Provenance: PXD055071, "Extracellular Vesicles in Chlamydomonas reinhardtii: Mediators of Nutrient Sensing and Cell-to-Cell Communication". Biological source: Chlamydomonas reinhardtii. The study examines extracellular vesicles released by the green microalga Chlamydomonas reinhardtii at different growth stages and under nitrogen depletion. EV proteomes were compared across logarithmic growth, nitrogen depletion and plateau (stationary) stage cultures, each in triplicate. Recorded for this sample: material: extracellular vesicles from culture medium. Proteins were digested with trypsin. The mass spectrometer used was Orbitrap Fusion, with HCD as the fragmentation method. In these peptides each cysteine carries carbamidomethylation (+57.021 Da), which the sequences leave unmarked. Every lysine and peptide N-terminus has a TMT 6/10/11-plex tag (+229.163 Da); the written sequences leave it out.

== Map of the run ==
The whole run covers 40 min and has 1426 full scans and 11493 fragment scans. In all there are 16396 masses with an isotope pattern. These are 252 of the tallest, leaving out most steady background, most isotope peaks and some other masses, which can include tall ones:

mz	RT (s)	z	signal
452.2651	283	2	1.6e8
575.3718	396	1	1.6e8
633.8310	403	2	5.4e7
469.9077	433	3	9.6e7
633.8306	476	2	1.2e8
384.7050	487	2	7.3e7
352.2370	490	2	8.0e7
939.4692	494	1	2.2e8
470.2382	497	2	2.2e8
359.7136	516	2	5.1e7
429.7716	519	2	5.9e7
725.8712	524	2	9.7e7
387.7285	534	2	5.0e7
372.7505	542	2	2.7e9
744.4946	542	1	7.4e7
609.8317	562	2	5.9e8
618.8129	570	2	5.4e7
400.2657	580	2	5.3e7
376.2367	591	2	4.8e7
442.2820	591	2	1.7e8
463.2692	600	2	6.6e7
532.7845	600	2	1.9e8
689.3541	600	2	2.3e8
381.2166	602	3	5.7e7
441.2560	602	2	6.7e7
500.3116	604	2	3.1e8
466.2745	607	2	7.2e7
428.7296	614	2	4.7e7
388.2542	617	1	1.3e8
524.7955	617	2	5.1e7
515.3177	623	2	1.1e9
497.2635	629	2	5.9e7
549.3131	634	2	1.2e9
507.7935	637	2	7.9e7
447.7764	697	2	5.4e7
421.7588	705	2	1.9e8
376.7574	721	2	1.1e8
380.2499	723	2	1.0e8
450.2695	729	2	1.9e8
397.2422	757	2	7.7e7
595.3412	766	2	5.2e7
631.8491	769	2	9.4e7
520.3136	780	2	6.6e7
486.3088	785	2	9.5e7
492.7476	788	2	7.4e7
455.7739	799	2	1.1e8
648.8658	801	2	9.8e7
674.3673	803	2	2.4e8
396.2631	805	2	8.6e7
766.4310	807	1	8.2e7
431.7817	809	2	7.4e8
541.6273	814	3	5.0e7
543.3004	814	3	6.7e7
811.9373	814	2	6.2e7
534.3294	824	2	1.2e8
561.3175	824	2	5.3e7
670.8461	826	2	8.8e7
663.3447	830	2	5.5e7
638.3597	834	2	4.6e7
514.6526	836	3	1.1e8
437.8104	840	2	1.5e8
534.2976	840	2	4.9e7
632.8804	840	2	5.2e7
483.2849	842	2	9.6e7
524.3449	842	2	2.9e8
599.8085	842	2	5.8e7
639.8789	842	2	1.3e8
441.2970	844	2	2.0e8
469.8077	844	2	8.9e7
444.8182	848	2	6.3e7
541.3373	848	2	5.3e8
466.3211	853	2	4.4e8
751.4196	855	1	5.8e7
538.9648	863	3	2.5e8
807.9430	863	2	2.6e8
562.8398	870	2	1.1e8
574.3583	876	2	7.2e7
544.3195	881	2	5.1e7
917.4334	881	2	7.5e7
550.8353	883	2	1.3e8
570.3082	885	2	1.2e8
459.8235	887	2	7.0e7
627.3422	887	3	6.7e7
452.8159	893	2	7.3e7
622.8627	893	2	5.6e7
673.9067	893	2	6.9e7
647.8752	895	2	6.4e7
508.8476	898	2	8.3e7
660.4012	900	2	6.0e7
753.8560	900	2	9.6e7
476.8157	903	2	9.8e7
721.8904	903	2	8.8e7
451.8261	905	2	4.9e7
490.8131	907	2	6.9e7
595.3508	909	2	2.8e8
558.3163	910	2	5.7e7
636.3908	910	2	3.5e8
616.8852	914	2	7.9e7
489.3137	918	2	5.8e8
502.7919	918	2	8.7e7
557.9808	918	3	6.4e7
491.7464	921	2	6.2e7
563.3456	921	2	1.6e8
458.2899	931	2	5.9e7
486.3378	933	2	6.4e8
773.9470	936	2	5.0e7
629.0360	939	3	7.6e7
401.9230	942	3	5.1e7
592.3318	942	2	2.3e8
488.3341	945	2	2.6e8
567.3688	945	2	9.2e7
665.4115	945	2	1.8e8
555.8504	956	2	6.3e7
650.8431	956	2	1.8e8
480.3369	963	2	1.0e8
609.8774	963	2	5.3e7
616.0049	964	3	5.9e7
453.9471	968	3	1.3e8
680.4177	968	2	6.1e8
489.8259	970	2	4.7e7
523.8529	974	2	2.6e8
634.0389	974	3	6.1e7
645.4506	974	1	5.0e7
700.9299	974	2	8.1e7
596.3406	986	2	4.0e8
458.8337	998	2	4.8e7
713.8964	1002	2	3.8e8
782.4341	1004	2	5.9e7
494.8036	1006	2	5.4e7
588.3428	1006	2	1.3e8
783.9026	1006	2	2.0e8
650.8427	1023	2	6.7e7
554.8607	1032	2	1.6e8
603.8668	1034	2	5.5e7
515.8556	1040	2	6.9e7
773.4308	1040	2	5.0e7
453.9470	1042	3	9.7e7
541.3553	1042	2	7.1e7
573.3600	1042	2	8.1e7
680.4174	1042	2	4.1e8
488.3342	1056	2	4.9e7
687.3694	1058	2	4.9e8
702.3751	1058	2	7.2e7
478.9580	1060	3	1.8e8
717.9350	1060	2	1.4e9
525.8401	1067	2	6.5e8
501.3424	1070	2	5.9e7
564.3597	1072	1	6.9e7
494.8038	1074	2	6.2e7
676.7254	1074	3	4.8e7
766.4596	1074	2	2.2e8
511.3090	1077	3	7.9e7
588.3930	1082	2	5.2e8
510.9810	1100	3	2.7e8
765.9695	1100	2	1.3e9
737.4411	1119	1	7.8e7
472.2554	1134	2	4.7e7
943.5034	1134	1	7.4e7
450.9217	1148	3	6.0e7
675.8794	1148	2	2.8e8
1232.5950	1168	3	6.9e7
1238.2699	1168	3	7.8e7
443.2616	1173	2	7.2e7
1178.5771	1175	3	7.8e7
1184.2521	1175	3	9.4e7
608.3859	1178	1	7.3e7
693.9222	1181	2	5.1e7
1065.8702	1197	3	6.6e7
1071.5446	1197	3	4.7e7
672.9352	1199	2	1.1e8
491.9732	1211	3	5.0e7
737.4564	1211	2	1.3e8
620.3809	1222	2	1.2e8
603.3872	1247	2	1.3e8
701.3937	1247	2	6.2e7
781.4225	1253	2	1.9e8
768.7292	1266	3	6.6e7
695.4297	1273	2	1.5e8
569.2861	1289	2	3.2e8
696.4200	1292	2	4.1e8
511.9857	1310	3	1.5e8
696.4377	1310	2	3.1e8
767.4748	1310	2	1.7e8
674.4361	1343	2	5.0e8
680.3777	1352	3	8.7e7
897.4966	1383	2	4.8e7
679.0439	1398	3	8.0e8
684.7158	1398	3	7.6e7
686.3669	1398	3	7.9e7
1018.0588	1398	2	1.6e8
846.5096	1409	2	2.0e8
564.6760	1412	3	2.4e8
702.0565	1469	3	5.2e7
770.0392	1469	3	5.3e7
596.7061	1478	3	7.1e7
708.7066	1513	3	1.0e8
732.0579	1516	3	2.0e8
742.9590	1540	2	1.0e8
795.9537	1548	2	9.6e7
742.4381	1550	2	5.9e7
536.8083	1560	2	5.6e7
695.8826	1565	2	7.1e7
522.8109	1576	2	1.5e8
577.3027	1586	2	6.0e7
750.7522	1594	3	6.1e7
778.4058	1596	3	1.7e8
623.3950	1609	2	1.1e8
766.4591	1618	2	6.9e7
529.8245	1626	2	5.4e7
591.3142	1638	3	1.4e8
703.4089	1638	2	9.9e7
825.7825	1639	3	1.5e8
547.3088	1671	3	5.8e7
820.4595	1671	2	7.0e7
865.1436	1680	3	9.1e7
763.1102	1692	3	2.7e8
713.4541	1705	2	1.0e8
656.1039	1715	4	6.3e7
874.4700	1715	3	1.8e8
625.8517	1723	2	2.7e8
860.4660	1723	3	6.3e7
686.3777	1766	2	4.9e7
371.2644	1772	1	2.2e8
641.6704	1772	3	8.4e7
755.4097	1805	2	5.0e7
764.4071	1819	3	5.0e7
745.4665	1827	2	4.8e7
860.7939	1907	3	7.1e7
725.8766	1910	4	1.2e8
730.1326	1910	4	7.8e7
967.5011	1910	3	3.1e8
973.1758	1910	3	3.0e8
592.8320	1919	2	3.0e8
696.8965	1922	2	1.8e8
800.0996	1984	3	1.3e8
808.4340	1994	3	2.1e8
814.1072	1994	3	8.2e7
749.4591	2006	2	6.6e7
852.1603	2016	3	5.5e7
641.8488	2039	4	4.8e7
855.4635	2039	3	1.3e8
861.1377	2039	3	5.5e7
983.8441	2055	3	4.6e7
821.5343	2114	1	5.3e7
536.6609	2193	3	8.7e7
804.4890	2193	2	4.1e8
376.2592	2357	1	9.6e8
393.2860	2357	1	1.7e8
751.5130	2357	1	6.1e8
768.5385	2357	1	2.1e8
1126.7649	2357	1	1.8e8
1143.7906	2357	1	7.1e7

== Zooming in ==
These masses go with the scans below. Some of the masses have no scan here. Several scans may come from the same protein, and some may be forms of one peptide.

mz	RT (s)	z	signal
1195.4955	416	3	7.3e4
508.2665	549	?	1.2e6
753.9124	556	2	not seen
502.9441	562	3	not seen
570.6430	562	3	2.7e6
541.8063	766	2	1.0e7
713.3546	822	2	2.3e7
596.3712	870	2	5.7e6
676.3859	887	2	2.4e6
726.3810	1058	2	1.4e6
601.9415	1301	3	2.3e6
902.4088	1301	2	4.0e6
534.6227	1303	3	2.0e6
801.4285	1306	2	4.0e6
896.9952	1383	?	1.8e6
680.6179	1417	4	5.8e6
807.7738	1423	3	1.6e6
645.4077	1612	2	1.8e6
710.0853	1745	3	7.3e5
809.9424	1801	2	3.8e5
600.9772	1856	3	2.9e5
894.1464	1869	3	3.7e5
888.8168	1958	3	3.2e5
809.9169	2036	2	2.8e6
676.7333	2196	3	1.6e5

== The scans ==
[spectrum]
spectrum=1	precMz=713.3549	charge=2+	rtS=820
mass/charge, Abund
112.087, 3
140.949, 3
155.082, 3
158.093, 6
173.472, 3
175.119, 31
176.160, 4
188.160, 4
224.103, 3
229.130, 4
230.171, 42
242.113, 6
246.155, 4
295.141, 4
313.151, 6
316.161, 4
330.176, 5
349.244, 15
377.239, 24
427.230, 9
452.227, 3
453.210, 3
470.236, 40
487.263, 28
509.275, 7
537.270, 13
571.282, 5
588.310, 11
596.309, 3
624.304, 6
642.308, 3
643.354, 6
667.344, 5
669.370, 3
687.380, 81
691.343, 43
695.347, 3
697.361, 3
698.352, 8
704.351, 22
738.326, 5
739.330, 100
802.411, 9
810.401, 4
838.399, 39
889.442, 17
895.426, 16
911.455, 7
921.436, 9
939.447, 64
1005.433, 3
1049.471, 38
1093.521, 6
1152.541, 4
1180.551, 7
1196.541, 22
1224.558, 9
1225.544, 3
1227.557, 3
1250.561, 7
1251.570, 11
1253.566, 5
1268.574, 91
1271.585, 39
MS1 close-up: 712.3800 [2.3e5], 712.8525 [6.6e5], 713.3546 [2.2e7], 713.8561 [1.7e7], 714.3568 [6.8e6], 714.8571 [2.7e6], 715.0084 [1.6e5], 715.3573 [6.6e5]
Rank 1: FCSDVTPGSAR
Confidence in the match: 0.99
Assignments:
112.087  immonium R-NH3
155.082  int. PG
158.093  y1-NH3
175.119  y1
224.103  int. PGS-H2O
229.130  y2-NH3
230.171  cleaved tag
242.113  int. PGS
246.155  y2
313.151  int. PGSA
316.161  y3-NH3
349.244  a1
377.239  b1
470.236  y5-NH3
487.263  y5
509.275  a2
537.270  b2
571.282  y6-NH3
588.310  y6
596.309  a3
624.304  b3
669.370  y7-H2O
687.380  y7
704.351  prec-H2O 2+
739.330  b4
802.411  y8
810.401  a5
838.399  b5
889.442  y9
911.455  a6
921.436  b6-H2O
939.447  b6
1049.471  y10
1093.521  b8
1180.551  b9

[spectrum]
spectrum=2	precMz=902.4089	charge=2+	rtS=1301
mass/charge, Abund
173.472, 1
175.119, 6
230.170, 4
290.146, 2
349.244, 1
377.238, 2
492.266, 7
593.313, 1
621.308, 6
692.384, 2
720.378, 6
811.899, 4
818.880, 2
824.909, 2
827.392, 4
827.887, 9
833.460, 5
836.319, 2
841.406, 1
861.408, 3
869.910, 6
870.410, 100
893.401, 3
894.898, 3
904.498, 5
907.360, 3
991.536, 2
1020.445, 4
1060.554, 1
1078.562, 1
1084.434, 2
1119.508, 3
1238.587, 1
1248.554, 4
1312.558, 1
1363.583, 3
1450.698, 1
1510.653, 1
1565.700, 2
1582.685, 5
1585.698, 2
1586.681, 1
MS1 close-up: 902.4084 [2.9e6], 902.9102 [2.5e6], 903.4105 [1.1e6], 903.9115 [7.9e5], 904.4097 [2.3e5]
Rank 1: FDEVLASSCM[+15.9949]EDR
Confidence in the match: 0.99
Assignments:
175.119  y1
230.170  cleaved tag
290.146  y2
349.244  a1
377.238  b1
492.266  b2
593.313  a3
621.308  b3
692.384  a4
720.378  b4
833.460  b5
836.319  y7-CH4SO
870.410  prec-CH4SO 2+
893.401  prec-H2O 2+
904.498  b6
907.360  y8-CH4SO
991.536  b7
1020.445  y9-CH4SO
1060.554  b8-H2O
1078.562  b8
1084.434  y9
1119.508  y10-CH4SO
1238.587  b9
1248.554  y11-CH4SO
1312.558  y11
1363.583  y12-CH4SO
1565.700  b12-CH4SO

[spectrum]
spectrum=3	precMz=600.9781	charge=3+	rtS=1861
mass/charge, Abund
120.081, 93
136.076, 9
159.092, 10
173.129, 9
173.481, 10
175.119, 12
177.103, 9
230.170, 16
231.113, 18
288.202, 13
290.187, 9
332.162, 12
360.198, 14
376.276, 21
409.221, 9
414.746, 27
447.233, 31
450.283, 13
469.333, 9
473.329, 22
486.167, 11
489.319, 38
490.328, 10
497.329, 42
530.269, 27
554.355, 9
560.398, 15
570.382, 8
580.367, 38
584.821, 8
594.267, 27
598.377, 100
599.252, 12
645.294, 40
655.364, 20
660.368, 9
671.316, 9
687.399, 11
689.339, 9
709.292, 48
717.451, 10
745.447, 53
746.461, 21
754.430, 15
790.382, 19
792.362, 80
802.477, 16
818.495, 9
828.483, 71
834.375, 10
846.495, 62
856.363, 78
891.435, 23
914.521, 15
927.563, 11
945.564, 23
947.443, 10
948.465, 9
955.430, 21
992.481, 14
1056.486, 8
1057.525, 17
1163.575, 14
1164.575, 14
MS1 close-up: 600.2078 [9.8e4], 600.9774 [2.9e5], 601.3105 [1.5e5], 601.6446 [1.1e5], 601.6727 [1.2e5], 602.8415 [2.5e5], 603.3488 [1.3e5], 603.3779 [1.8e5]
Rank 1: GPLTFTVFDM[+15.9949]SGAGR
Confidence in the match: 0.99
Assignments:
120.081  immonium F
175.119  y1
230.170  cleaved tag
360.198  y4
447.233  y5
469.333  a3
497.329  b3
530.269  y6-CH4SO
570.382  a4
580.367  b4-H2O
594.267  y6
598.377  b4
645.294  y7-CH4SO
709.292  y7
717.451  a5
745.447  b5
792.362  y8-CH4SO
818.495  a6
828.483  b6-H2O
846.495  b6
856.363  y8
891.435  y9-CH4SO
927.563  b7-H2O
945.564  b7
955.430  y9
992.481  y10-CH4SO
1056.486  y10

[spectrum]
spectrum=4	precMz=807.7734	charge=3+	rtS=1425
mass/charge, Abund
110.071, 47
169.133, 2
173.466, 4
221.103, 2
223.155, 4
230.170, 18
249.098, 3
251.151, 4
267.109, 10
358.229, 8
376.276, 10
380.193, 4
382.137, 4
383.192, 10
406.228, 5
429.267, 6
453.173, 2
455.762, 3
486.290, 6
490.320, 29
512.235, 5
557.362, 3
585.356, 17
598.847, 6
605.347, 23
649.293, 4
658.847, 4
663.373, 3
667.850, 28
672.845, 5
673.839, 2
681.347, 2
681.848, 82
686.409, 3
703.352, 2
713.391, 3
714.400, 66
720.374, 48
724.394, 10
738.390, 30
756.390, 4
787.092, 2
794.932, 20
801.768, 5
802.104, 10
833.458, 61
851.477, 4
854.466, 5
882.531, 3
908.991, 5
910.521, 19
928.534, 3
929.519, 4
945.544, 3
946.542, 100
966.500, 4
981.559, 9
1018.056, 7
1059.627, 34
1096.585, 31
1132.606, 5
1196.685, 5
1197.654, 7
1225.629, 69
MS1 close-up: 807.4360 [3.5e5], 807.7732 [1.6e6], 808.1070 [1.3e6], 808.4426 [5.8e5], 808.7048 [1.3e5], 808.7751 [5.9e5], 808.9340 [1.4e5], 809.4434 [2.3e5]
Rank 1: QAGVEPVADEHILLDDNK
Confidence in the match: 0.99
Assignments:
110.071  immonium H
223.155  int. HI-CO
230.170  cleaved tag
249.098  int. EH-H2O
251.151  int. HI
267.109  int. EH
358.229  b1
376.276  y1
380.193  int. EHI
382.137  int. DEH
383.192  int. GVEP
429.267  b2
453.173  int. ADEH
486.290  b3
490.320  y2
512.235  int. PVADE
557.362  a4
585.356  b4
598.847  y8 2+
605.347  y3
649.293  int. PVADEH
663.373  y9 2+
672.845  b11-H2O 2+
681.848  b11 2+
686.409  a5
703.352  y4-NH3
714.400  b5
720.374  y4
738.390  b12 2+
794.932  b13 2+
801.768  prec-H2O 3+
802.104  prec-NH3 3+
833.458  y5
851.477  b14 2+
854.466  y13 2+
882.531  a7
908.991  b15 2+
910.521  b7
928.534  y6-H2O
929.519  y6-NH3
946.542  y6
966.500  b16 2+
981.559  b8
1059.627  y7
1096.585  b9
1196.685  y8
1225.629  b10

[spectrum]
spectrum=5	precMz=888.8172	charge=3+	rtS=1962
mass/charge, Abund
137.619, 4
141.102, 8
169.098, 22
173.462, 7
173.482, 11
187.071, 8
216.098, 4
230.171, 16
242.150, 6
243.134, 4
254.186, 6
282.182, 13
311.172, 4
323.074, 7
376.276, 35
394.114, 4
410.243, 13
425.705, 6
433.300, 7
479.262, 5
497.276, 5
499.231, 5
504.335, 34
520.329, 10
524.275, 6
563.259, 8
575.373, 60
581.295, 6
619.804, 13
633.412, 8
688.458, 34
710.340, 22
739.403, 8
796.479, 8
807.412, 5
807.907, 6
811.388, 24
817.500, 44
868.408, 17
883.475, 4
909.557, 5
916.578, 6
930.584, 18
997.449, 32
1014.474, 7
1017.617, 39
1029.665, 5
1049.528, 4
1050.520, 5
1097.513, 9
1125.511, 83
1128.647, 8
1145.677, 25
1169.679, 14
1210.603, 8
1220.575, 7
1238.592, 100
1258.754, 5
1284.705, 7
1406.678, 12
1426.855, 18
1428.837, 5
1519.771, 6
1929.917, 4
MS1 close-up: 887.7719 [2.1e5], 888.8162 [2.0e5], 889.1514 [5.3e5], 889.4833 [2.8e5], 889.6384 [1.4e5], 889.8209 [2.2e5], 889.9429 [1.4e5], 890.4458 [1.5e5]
Rank 1: YMGETGEQLPAIQSLEIAQK
Confidence in the match: 0.99
Assignments:
141.102  int. PA-CO
169.098  int. PA
187.071  int. GE
216.098  int. QS
230.171  cleaved tag
242.150  int. QL
243.134  int. LE
282.182  int. LPA
376.276  y1
410.243  int. QLPA
497.276  int. PAIQS
504.335  y2
524.275  b2
575.373  y3
581.295  b3
688.458  y4
710.340  b4
811.388  b5
817.500  y5
868.408  b6
930.584  y6
997.449  b7
1017.617  y7
1097.513  a8
1125.511  b8
1128.647  y8-NH3
1145.677  y8
1210.603  a9
1220.575  b9-H2O
1238.592  b9
1258.754  y9
1406.678  b11
1426.855  y11
1519.771  b12

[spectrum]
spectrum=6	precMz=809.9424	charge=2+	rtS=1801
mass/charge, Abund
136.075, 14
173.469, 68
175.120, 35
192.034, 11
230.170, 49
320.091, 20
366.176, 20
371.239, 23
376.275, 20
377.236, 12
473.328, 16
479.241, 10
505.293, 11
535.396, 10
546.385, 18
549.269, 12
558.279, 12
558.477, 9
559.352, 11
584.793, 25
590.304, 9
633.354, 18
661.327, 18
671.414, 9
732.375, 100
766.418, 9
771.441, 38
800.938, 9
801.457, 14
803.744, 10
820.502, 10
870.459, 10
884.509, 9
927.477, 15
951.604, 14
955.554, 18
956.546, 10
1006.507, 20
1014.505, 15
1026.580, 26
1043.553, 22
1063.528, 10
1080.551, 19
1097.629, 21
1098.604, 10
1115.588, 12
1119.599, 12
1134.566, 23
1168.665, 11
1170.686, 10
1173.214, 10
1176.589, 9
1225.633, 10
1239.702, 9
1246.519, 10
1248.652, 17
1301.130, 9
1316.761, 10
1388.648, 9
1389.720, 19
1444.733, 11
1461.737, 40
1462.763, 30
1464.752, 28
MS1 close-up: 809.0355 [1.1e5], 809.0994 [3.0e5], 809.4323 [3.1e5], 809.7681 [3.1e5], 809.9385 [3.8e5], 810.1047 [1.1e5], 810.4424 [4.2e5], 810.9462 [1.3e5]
Rank 1: FQAGPFEIEPVR
Confidence in the match: 0.99
Assignments:
175.120  y1
230.170  cleaved tag
371.239  y3
377.236  b1
505.293  b2
633.354  b4
800.938  prec-H2O 2+
1006.507  b7
1043.553  y9
1119.599  b8
1225.633  y11-NH3
1248.652  b9

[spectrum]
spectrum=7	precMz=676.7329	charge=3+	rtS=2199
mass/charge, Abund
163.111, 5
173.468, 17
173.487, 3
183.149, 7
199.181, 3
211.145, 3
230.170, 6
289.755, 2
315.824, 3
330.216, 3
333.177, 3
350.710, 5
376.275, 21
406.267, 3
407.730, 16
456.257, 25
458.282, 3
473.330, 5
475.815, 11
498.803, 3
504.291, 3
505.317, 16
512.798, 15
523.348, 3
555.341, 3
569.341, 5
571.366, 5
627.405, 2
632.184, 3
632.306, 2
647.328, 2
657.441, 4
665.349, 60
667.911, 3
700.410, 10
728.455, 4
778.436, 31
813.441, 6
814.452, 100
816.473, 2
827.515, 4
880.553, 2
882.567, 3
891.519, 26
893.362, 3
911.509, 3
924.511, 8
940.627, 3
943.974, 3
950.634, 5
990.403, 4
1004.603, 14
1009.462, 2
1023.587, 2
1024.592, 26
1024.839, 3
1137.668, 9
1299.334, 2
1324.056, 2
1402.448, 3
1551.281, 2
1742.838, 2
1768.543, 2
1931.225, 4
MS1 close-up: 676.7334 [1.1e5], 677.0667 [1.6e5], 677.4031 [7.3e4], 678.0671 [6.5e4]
Rank 1: VELENPLILICEK
Confidence in the match: 0.99
Assignments:
183.149  int. PL-CO
211.145  int. PL
230.170  cleaved tag
333.177  y3 2+
376.275  y1
458.282  b2
505.317  y2
571.366  b3
665.349  y3
700.410  b4
778.436  y4
814.452  b5
891.519  y5
911.509  b6
1004.603  y6
1024.592  b7
1137.668  b8

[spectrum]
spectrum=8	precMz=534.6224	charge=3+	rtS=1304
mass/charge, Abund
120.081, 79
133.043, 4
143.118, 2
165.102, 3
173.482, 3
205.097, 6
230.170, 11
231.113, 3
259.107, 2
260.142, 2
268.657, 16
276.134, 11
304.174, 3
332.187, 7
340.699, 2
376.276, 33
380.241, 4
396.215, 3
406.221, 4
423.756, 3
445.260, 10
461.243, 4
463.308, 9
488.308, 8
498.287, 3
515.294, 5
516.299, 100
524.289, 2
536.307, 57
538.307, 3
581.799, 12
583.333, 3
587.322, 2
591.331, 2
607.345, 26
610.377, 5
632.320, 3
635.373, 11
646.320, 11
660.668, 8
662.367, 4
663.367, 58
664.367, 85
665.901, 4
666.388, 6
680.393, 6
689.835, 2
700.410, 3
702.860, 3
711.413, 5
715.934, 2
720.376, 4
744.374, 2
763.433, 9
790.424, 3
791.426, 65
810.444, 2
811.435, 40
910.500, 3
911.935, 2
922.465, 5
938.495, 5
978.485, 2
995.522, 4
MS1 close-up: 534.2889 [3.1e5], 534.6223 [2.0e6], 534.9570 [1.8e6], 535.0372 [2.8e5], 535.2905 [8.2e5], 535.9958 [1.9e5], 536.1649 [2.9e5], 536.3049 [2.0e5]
Rank 1: GGTAFQFGACK
Confidence in the match: 0.99
Assignments:
120.081  immonium F
133.043  immonium C(cam)
205.097  int. FG
230.170  cleaved tag
260.142  y2-NH3 2+
268.657  y2 2+
276.134  int. FQ
304.174  y3 2+
376.276  y1
406.221  y5 2+
445.260  b3
498.287  b4-H2O
516.299  b4
536.307  y2
607.345  y3
635.373  a5
663.367  b5
664.367  y4
763.433  a6
791.426  b6
811.435  y5
910.500  a7
922.465  y6-NH3
938.495  b7
978.485  b8-NH3
995.522  b8

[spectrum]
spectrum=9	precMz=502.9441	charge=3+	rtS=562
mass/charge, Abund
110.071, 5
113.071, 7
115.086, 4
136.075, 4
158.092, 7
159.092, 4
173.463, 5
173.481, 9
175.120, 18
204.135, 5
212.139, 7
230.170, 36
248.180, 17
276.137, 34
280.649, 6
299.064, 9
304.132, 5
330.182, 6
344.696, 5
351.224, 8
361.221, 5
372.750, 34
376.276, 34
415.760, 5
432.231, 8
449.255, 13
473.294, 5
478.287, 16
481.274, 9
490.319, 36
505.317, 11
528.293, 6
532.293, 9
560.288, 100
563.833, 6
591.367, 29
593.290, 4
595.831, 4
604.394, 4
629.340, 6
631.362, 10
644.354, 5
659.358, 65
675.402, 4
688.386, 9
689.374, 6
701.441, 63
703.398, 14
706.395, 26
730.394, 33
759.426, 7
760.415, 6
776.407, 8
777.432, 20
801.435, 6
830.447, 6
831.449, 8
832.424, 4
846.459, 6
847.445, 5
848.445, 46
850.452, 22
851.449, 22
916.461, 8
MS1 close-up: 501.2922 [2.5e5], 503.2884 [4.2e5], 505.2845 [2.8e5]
Rank 1: DSQVAADTNK
Confidence in the match: 0.99
Assignments:
230.170  cleaved tag
344.696  y4-H2O 2+
376.276  y1
432.231  b2
473.294  y2-NH3
490.319  y2
532.293  a3
560.288  b3
591.367  y3
631.362  a4
659.358  b4
688.386  y4-H2O
689.374  y4-NH3
706.395  y4
730.394  b5
759.426  y5-H2O
777.432  y5
801.435  b6
831.449  y6-NH3
916.461  b7

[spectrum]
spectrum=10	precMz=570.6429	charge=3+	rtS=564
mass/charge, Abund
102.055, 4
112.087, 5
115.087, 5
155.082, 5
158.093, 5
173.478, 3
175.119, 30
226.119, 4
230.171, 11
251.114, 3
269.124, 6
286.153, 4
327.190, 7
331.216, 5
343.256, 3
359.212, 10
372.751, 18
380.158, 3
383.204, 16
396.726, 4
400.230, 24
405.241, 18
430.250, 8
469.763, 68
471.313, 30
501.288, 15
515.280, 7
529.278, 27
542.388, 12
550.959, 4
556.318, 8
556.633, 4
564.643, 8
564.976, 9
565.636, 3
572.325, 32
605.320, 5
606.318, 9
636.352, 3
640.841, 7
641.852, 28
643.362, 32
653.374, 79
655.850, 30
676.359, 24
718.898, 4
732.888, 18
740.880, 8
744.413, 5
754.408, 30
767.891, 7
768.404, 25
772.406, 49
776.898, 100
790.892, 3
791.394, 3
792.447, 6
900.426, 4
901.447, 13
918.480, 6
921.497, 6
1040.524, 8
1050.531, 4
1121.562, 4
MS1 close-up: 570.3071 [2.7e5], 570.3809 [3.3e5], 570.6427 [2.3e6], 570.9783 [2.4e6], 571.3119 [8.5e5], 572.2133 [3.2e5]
Rank 1: EAAAAEERPGVPGAR
Confidence in the match: 0.99
Assignments:
102.055  immonium E
112.087  immonium R-NH3
155.082  int. PG
158.093  y1-NH3
175.119  y1
226.119  int. PGA
230.171  cleaved tag
286.153  y3-NH3
327.190  y7 2+
331.216  a1
359.212  b1
383.204  y4-NH3
396.726  y8-NH3 2+
400.230  y4
405.241  y8 2+
430.250  b2
469.763  y9 2+
501.288  b3
529.278  b8 2+
556.318  y6
564.643  prec-H2O 3+
564.976  prec-H2O 3+ isotope
572.325  b4
605.320  y12 2+
606.318  b10 2+
636.352  y7-NH3
640.841  y13 2+
643.362  b5
653.374  y7
655.850  b11 2+
676.359  y14 2+
732.888  b13 2+
744.413  a6
768.404  b14 2+
772.406  b6
792.447  y8-NH3
901.447  b7
921.497  y9-NH3
1040.524  b8-NH3
1050.531  y10-NH3
1121.562  y11-NH3

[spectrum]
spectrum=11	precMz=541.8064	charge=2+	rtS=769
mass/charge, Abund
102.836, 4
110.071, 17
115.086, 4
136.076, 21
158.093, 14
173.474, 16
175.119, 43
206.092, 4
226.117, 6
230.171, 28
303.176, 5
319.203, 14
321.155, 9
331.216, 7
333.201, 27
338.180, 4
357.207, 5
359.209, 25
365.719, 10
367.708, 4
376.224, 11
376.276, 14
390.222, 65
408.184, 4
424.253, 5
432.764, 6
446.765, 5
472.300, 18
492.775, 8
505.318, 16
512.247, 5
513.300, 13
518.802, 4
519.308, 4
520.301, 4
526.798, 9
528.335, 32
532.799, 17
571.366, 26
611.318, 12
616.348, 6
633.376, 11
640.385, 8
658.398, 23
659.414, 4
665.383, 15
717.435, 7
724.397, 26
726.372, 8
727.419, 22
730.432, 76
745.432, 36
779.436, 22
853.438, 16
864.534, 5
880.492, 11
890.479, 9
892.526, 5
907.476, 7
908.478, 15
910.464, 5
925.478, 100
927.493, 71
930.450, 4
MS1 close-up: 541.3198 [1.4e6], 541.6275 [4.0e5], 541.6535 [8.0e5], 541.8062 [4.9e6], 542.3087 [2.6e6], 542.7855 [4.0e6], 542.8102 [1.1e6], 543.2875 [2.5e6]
Rank 1: ELVSSYR
Confidence in the match: 0.98
Assignments:
136.076  immonium Y
158.093  y1-NH3
175.119  y1
230.171  cleaved tag
321.155  y2-NH3
331.216  a1
338.180  y2
359.209  b1
408.184  y3-NH3
472.300  b2
512.247  y4
532.799  prec-H2O 2+
571.366  b3
611.318  y5
640.385  b4-H2O
658.398  b4
717.435  a5
724.397  y6
727.419  b5-H2O
745.432  b5
890.479  b6-H2O
908.478  b6

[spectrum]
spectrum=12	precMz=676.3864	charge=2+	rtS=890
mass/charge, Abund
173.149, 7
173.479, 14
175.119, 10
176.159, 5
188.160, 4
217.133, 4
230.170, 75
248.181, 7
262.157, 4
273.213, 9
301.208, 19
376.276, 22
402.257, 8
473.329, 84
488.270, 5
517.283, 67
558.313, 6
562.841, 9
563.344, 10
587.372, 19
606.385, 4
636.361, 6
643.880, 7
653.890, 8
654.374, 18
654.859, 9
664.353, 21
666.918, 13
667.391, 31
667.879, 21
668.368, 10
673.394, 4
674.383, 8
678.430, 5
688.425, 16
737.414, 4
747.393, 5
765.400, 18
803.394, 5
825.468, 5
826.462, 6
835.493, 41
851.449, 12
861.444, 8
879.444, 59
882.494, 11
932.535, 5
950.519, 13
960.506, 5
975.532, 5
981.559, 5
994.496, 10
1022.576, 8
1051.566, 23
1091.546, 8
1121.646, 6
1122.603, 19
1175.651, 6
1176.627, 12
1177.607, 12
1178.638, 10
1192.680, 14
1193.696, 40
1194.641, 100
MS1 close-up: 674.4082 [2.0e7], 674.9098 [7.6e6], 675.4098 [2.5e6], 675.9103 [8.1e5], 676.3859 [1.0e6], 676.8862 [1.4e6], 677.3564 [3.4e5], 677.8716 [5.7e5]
Rank 1: ATDFTNPK
Confidence in the match: 0.98
Assignments:
230.170  cleaved tag
273.213  a1
301.208  b1
376.276  y1
402.257  b2
473.329  y2
517.283  b3
587.372  y3
636.361  a4
664.353  b4
667.879  prec-NH3 2+
688.425  y4
747.393  b5-H2O
765.400  b5
835.493  y5
851.449  a6
879.444  b6
950.519  y6
1051.566  y7

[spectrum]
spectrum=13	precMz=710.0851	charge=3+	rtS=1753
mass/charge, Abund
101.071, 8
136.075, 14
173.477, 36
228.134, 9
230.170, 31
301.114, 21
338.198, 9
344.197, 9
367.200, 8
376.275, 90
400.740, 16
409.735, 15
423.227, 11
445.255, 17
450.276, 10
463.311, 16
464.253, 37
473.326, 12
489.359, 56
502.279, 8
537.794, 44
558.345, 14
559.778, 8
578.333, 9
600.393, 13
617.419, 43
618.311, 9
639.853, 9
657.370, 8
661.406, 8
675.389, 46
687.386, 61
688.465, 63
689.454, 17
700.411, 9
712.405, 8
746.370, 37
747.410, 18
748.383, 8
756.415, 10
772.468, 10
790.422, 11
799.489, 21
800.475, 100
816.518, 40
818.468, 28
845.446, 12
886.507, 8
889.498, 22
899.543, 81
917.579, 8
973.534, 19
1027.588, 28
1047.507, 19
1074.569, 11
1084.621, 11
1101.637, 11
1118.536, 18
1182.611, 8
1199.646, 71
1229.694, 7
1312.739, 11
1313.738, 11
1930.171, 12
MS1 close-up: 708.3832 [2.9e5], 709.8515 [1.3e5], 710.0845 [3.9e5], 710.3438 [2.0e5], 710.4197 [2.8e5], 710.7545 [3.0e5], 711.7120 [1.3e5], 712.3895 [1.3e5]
Rank 1: SQLELVQGDIQAQIK
Confidence in the match: 0.99
Assignments:
101.071  immonium Q
228.134  int. VQ
230.170  cleaved tag
301.114  int. QGD
376.275  y1
445.255  b2
489.359  y2
558.345  b3
600.393  y3-NH3
617.419  y3
687.386  b4
688.465  y4
799.489  y5-NH3
800.475  b5
816.518  y5
899.543  b6
1027.588  b7
1084.621  b8
1101.637  y8
1182.611  b9-NH3
1199.646  b9
1229.694  y9
1312.739  b10
1313.738  b10 isotope

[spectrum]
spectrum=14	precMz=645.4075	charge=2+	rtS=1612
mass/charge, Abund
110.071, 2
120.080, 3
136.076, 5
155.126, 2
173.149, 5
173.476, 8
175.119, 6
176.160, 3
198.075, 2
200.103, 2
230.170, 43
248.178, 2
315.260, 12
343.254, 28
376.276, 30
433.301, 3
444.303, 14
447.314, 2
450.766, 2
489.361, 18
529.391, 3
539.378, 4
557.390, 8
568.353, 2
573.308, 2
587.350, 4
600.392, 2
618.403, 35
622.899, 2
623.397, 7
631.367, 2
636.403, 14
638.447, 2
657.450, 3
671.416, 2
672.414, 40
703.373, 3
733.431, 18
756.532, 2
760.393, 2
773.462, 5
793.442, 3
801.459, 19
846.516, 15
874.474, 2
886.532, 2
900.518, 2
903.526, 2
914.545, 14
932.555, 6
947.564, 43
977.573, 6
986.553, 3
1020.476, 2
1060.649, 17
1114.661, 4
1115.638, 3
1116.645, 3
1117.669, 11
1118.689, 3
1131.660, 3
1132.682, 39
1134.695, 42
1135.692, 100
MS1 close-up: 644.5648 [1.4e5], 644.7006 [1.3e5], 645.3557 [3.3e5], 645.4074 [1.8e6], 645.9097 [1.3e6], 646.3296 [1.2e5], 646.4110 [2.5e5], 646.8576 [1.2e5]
Rank 1: LTLDELK
Confidence in the match: 0.99
Assignments:
230.170  cleaved tag
315.260  a1
343.254  b1
376.276  y1
444.303  b2
489.361  y2
529.391  a3
539.378  b3-H2O
557.390  b3
600.392  y3-H2O
618.403  y3
636.403  prec-H2O 2+
672.414  b4
733.431  y4
773.462  a5
801.459  b5
846.516  y5
914.545  b6
947.564  y6

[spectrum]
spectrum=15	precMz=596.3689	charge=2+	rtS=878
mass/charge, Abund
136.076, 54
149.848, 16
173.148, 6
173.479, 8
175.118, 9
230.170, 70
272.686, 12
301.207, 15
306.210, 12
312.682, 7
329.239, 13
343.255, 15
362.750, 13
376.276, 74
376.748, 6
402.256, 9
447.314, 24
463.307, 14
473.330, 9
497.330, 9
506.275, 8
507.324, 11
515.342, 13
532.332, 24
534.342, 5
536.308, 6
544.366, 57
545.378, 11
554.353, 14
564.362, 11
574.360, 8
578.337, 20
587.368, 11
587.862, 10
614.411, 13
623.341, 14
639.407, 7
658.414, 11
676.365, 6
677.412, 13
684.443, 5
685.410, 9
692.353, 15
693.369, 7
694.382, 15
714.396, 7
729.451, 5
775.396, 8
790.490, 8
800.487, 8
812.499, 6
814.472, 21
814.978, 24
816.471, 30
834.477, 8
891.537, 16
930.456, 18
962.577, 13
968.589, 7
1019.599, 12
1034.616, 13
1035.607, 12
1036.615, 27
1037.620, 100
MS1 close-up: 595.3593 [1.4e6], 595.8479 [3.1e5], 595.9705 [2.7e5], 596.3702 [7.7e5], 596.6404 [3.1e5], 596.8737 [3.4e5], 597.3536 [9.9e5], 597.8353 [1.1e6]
Rank 1: ATVISDK
Confidence in the match: 0.15
Other possibilities: ATIVSDK (confidence 0.15)
Assignments under the best match:
230.170  cleaved tag
301.207  b1
376.276  y1
402.256  b2
473.330  a3
578.337  y3
587.368  prec-H2O 2+
587.862  prec-NH3 2+
614.411  b4
790.490  y5
816.471  b6
891.537  y6

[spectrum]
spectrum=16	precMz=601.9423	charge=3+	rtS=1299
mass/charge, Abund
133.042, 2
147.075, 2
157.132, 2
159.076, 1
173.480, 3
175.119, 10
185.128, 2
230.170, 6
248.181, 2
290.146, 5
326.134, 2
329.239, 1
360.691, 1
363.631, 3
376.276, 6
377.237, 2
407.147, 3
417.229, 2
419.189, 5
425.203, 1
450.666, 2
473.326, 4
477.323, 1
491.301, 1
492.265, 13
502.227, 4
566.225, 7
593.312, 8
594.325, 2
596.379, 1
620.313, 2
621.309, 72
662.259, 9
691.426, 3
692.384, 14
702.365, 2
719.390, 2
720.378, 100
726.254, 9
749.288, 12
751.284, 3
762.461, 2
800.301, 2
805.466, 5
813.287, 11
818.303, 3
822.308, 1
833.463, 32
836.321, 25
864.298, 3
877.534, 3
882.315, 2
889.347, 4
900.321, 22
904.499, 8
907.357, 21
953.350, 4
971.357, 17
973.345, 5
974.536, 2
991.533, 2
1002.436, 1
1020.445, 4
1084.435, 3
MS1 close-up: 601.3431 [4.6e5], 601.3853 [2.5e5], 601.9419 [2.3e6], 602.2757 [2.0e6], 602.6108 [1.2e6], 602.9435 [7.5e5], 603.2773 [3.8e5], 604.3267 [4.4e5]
The same neutral mass as scan 2, at another charge and at about the same time. Shared peaks include that scan's b3, b4, b5, b6, b7, y1, y2 and y9.
Rank 1: FDEVLASSCM[+15.9949]EDR
Confidence in the match: 0.99
Assignments:
133.042  immonium C(cam)
157.132  int. LA-CO
159.076  int. AS
175.119  y1
185.128  int. LA
230.170  cleaved tag
290.146  y2
363.631  y5 2+
377.237  b1
407.147  y6 2+
419.189  y3
450.666  y7 2+
492.265  b2
502.227  y4-CH4SO
566.225  y4
593.312  a3
621.309  b3
662.259  y5-CH4SO
692.384  a4
702.365  b4-H2O
720.378  b4
726.254  y5
749.288  y6-CH4SO
805.466  a5
813.287  y6
833.463  b5
836.321  y7-CH4SO
882.315  y7-H2O
900.321  y7
904.499  b6
907.357  y8-CH4SO
953.350  y8-H2O
971.357  y8
991.533  b7
1020.445  y9-CH4SO
1084.435  y9

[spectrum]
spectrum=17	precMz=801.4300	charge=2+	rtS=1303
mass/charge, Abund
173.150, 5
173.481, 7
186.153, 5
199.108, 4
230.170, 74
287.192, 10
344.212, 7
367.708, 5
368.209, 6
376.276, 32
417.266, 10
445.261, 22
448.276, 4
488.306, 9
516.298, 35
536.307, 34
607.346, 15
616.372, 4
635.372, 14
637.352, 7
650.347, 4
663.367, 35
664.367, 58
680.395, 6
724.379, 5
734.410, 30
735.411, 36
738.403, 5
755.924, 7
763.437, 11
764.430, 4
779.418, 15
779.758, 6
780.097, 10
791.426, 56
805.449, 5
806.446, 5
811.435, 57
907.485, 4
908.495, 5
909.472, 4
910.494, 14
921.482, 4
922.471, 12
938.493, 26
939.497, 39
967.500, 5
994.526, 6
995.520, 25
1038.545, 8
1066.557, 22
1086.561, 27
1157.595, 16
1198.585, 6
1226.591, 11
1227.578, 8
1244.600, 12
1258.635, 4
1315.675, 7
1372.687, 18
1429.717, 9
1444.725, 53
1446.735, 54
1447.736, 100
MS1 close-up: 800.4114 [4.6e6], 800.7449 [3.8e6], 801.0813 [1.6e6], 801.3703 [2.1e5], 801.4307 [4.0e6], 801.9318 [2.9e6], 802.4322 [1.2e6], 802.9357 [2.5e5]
The same neutral mass as scan 8, at another charge and at about the same time. Shared peaks include that scan's b6, b7, b8, y1, y2, y3, y4 and y5.
Rank 1: GGTAFQFGACK
Confidence in the match: 0.99
Assignments:
230.170  cleaved tag
287.192  b1
344.212  b2
376.276  y1
417.266  a3
445.261  b3
488.306  a4
516.298  b4
536.307  y2
607.346  y3
635.372  a5
663.367  b5
664.367  y4
791.426  b6
811.435  y5
910.494  a7
921.482  b7-NH3
922.471  y6-NH3
938.493  b7
939.497  y6
995.520  b8
1066.557  b9
1086.561  y7
1157.595  y8
1198.585  a10
1226.591  b10
1258.635  y9
1315.675  y10

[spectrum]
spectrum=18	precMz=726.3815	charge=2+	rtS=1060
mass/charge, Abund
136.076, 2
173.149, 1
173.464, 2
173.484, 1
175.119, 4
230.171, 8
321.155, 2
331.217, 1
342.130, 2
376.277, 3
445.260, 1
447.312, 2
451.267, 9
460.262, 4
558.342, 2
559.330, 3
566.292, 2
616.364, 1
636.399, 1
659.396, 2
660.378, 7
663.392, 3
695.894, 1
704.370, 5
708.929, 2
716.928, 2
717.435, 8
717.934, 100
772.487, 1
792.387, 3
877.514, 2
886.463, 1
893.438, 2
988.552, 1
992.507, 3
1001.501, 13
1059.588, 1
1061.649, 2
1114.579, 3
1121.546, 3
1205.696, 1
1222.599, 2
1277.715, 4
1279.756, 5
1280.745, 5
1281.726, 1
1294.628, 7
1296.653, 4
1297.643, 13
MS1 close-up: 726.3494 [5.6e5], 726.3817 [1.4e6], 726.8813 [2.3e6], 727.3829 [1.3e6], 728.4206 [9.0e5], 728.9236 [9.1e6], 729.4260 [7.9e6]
Rank 1: TEVTPEDIYR
Confidence in the match: 0.99
Assignments:
136.076  immonium Y
175.119  y1
230.171  cleaved tag
321.155  y2-NH3
331.217  b1
342.130  int. PED
451.267  y3
460.262  b2
559.330  b3
566.292  y4
660.378  b4
792.387  y6
886.463  b6
893.438  y7
992.507  y8
1001.501  b7
1114.579  b8
1121.546  y9

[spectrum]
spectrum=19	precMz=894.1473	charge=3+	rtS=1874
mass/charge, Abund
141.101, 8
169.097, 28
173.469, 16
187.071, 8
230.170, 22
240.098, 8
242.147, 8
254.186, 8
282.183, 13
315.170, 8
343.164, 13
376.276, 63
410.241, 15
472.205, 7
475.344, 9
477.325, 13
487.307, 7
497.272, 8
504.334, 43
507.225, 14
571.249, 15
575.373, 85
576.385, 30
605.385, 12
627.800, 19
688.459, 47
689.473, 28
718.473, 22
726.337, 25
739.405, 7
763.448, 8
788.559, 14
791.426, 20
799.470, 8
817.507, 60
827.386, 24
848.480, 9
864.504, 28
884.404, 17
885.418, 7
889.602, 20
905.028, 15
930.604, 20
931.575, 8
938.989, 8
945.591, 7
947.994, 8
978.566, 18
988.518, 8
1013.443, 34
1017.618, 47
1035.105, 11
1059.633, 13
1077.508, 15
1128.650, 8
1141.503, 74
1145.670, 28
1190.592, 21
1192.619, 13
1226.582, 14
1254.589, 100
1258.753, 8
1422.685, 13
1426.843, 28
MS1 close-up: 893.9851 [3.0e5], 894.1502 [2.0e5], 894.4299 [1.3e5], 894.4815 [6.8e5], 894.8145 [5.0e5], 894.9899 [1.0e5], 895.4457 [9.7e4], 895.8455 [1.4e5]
Against scan 5, the neutral mass is about 15.99 Da heavier. Recurring here: that scan's y2, y3, y4, y5, y7, y8, y9 and y11. Shifted by that mass: scan 5's b4 to 726.337, b5 to 827.386, b6 to 884.404, b7 to 1013.443, b8 to 1141.503.
Rank 1: YM[+15.9949]GETGEQLPAIQSLEIAQK
Confidence in the match: 0.99
Assignments:
141.101  int. PA-CO
169.097  int. PA
187.071  int. GE
230.170  cleaved tag
282.183  int. LPA
376.276  y1
410.241  int. QLPA
487.307  y2-NH3
497.272  int. PAIQS
504.334  y2
575.373  y3
688.459  y4
726.337  b4
817.507  y5
827.386  b5
884.404  b6
1013.443  b7
1017.618  y7
1077.508  b8-CH4SO
1128.650  y8-NH3
1141.503  b8
1145.670  y8
1190.592  b9-CH4SO
1254.589  b9
1258.753  y9
1422.685  b11
1426.843  y11

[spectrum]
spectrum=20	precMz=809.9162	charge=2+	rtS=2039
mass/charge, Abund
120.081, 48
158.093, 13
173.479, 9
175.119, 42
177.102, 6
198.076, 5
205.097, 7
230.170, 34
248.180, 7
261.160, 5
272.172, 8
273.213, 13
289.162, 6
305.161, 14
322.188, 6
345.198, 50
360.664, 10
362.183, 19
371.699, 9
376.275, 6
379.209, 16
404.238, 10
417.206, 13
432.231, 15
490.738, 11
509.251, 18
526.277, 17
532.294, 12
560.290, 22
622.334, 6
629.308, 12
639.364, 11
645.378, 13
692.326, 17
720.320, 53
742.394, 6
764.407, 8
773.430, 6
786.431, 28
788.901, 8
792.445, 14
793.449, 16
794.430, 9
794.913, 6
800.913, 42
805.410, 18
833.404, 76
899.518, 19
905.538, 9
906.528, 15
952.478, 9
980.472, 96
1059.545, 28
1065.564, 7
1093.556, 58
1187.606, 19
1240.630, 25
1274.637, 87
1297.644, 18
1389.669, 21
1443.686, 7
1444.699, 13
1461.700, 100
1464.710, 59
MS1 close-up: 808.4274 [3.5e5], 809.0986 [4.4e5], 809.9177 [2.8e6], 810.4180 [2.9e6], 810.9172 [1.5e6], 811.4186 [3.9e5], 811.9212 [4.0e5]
Rank 1: DSQCIFLFGFR
Confidence in the match: 0.99
Assignments:
120.081  immonium F
158.093  y1-NH3
175.119  y1
177.102  int. FG-CO
205.097  int. FG
230.170  cleaved tag
261.160  int. IF
305.161  y2-NH3
322.188  y2
345.198  b1
362.183  y3-NH3
379.209  y3
404.238  a2
432.231  b2
509.251  y4-NH3
526.277  y4
532.294  a3
560.290  b3
622.334  y5-NH3
629.308  y10-NH3 2+
639.364  y5
692.326  a4
720.320  b4
786.431  y6
800.913  prec-H2O 2+
805.410  a5
833.404  b5
899.518  y7
952.478  a6
980.472  b6
1059.545  y8
1065.564  a7
1093.556  b7
1187.606  y9
1240.630  b8
1274.637  y10
1297.644  b9

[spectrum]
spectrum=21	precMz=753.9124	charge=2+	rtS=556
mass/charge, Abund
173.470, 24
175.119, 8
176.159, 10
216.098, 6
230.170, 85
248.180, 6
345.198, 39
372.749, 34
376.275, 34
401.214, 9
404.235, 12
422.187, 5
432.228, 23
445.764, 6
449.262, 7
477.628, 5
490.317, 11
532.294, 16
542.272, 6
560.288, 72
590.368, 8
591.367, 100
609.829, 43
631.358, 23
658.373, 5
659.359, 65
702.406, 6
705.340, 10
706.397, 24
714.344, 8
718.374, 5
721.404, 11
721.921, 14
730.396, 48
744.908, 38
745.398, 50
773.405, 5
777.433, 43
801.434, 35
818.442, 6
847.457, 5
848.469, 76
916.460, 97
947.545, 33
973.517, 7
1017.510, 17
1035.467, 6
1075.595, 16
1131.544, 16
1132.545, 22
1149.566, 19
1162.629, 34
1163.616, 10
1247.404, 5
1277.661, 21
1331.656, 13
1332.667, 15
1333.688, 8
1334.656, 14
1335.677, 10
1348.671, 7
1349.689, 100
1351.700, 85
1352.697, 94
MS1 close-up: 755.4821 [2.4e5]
Same neutral mass as scan 9, at another charge and at about the same time. Recurring here: that scan's b5, b6, b7, y1, y2, y3, y4 and y5.
Rank 1: DSQVAADTNK
Confidence in the match: 0.99
Assignments:
216.098  int. SQ
230.170  cleaved tag
345.198  b1
376.275  y1
404.235  a2
432.228  b2
490.317  y2
532.294  a3
542.272  b3-H2O
560.288  b3
591.367  y3
631.358  a4
659.359  b4
706.397  y4
730.396  b5
744.908  prec-H2O 2+
745.398  prec-NH3 2+
777.433  y5
801.434  b6
848.469  y6
916.460  b7
947.545  y7
1017.510  b8
1075.595  y8
1131.544  b9
1132.545  b9 isotope
1162.629  y9

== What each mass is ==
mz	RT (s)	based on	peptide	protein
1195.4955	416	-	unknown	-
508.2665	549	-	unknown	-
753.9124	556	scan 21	DSQVAADTNK	Peptidase C14 caspase domain-containing protein (A0A2K3D3W9)
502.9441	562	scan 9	DSQVAADTNK	Peptidase C14 caspase domain-containing protein (A0A2K3D3W9)
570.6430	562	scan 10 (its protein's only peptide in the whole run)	EAAAAEERPGVPGAR	Uncharacterized protein (A0A2K3D358) (rests on one peptide)
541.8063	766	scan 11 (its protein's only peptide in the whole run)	ELVSSYR	CoA carboxyltransferase N-terminal domain-containing protein (A0A2K3D1L8) (rests on one peptide)
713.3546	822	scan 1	FCSDVTPGSAR	Golgi apparatus protein 1 (A8JFZ2)
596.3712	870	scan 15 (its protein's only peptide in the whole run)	ATVISDK (only a guess)	Nephrocystin 3-like N-terminal domain-containing protein (A0A2K3DC79), if the peptide is right (rests on one peptide)
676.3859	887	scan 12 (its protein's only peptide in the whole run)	ATDFTNPK	Uncharacterized protein (A0A2K3D1M1) (rests on one peptide)
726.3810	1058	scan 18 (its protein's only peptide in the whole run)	TEVTPEDIYR	CHLI (rests on one peptide)
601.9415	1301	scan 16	FDEVLASSCM[+15.9949]EDR	Golgi apparatus protein 1 (A8JFZ2)
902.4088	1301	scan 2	FDEVLASSCM[+15.9949]EDR	Golgi apparatus protein 1 (A8JFZ2)
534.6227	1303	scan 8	GGTAFQFGACK	Peptidase C14 caspase domain-containing protein (A0A2K3D3W9)
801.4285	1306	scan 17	GGTAFQFGACK	Peptidase C14 caspase domain-containing protein (A0A2K3D3W9)
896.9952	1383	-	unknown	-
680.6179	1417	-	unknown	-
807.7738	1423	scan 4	QAGVEPVADEHILLDDNK	Uncharacterized protein (A0A2K3DNX1)
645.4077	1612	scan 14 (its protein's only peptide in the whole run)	LTLDELK	Protein arginine N-methyltransferase domain-containing protein (A8JGX5) (rests on one peptide)
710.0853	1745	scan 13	SQLELVQGDIQAQIK	Uncharacterized protein (A0A2K3DNX1)
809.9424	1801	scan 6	FQAGPFEIEPVR	RNJ1
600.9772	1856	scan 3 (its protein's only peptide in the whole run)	GPLTFTVFDM[+15.9949]SGAGR	ADP-ribosylation factor-like protein 6 (A8JF99) (rests on one peptide)
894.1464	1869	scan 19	YM[+15.9949]GETGEQLPAIQSLEIAQK	Uncharacterized protein (A0A2K3DNX1)
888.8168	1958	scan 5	YMGETGEQLPAIQSLEIAQK	Uncharacterized protein (A0A2K3DNX1)
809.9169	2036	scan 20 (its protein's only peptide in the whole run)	DSQCIFLFGFR	40S ribosomal protein S24 (A8I0I1) (rests on one peptide)
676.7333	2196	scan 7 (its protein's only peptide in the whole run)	VELENPLILICEK	cpn60C (rests on one peptide)

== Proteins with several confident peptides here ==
- Scans 1, 2 and 16: 2 peptides of Golgi apparatus protein 1 (CHLRE_01g005050v5, A8JFZ2). These scans cover residues 362-374 and 377-387 of its 870 residues.
- Scans 4, 5, 13 and 19: 3 peptides of Uncharacterized protein (CHLRE_06g278125v5, A0A2K3DNX1). These scans cover residues 110-129, 294-311 and 746-760 of its 1238 residues.
- Scans 8, 9, 17 and 21: 2 peptides of Peptidase C14 caspase domain-containing protein (CHLRE_12g517451v5, A0A2K3D3W9). These scans cover residues 399-419 of its 505 residues.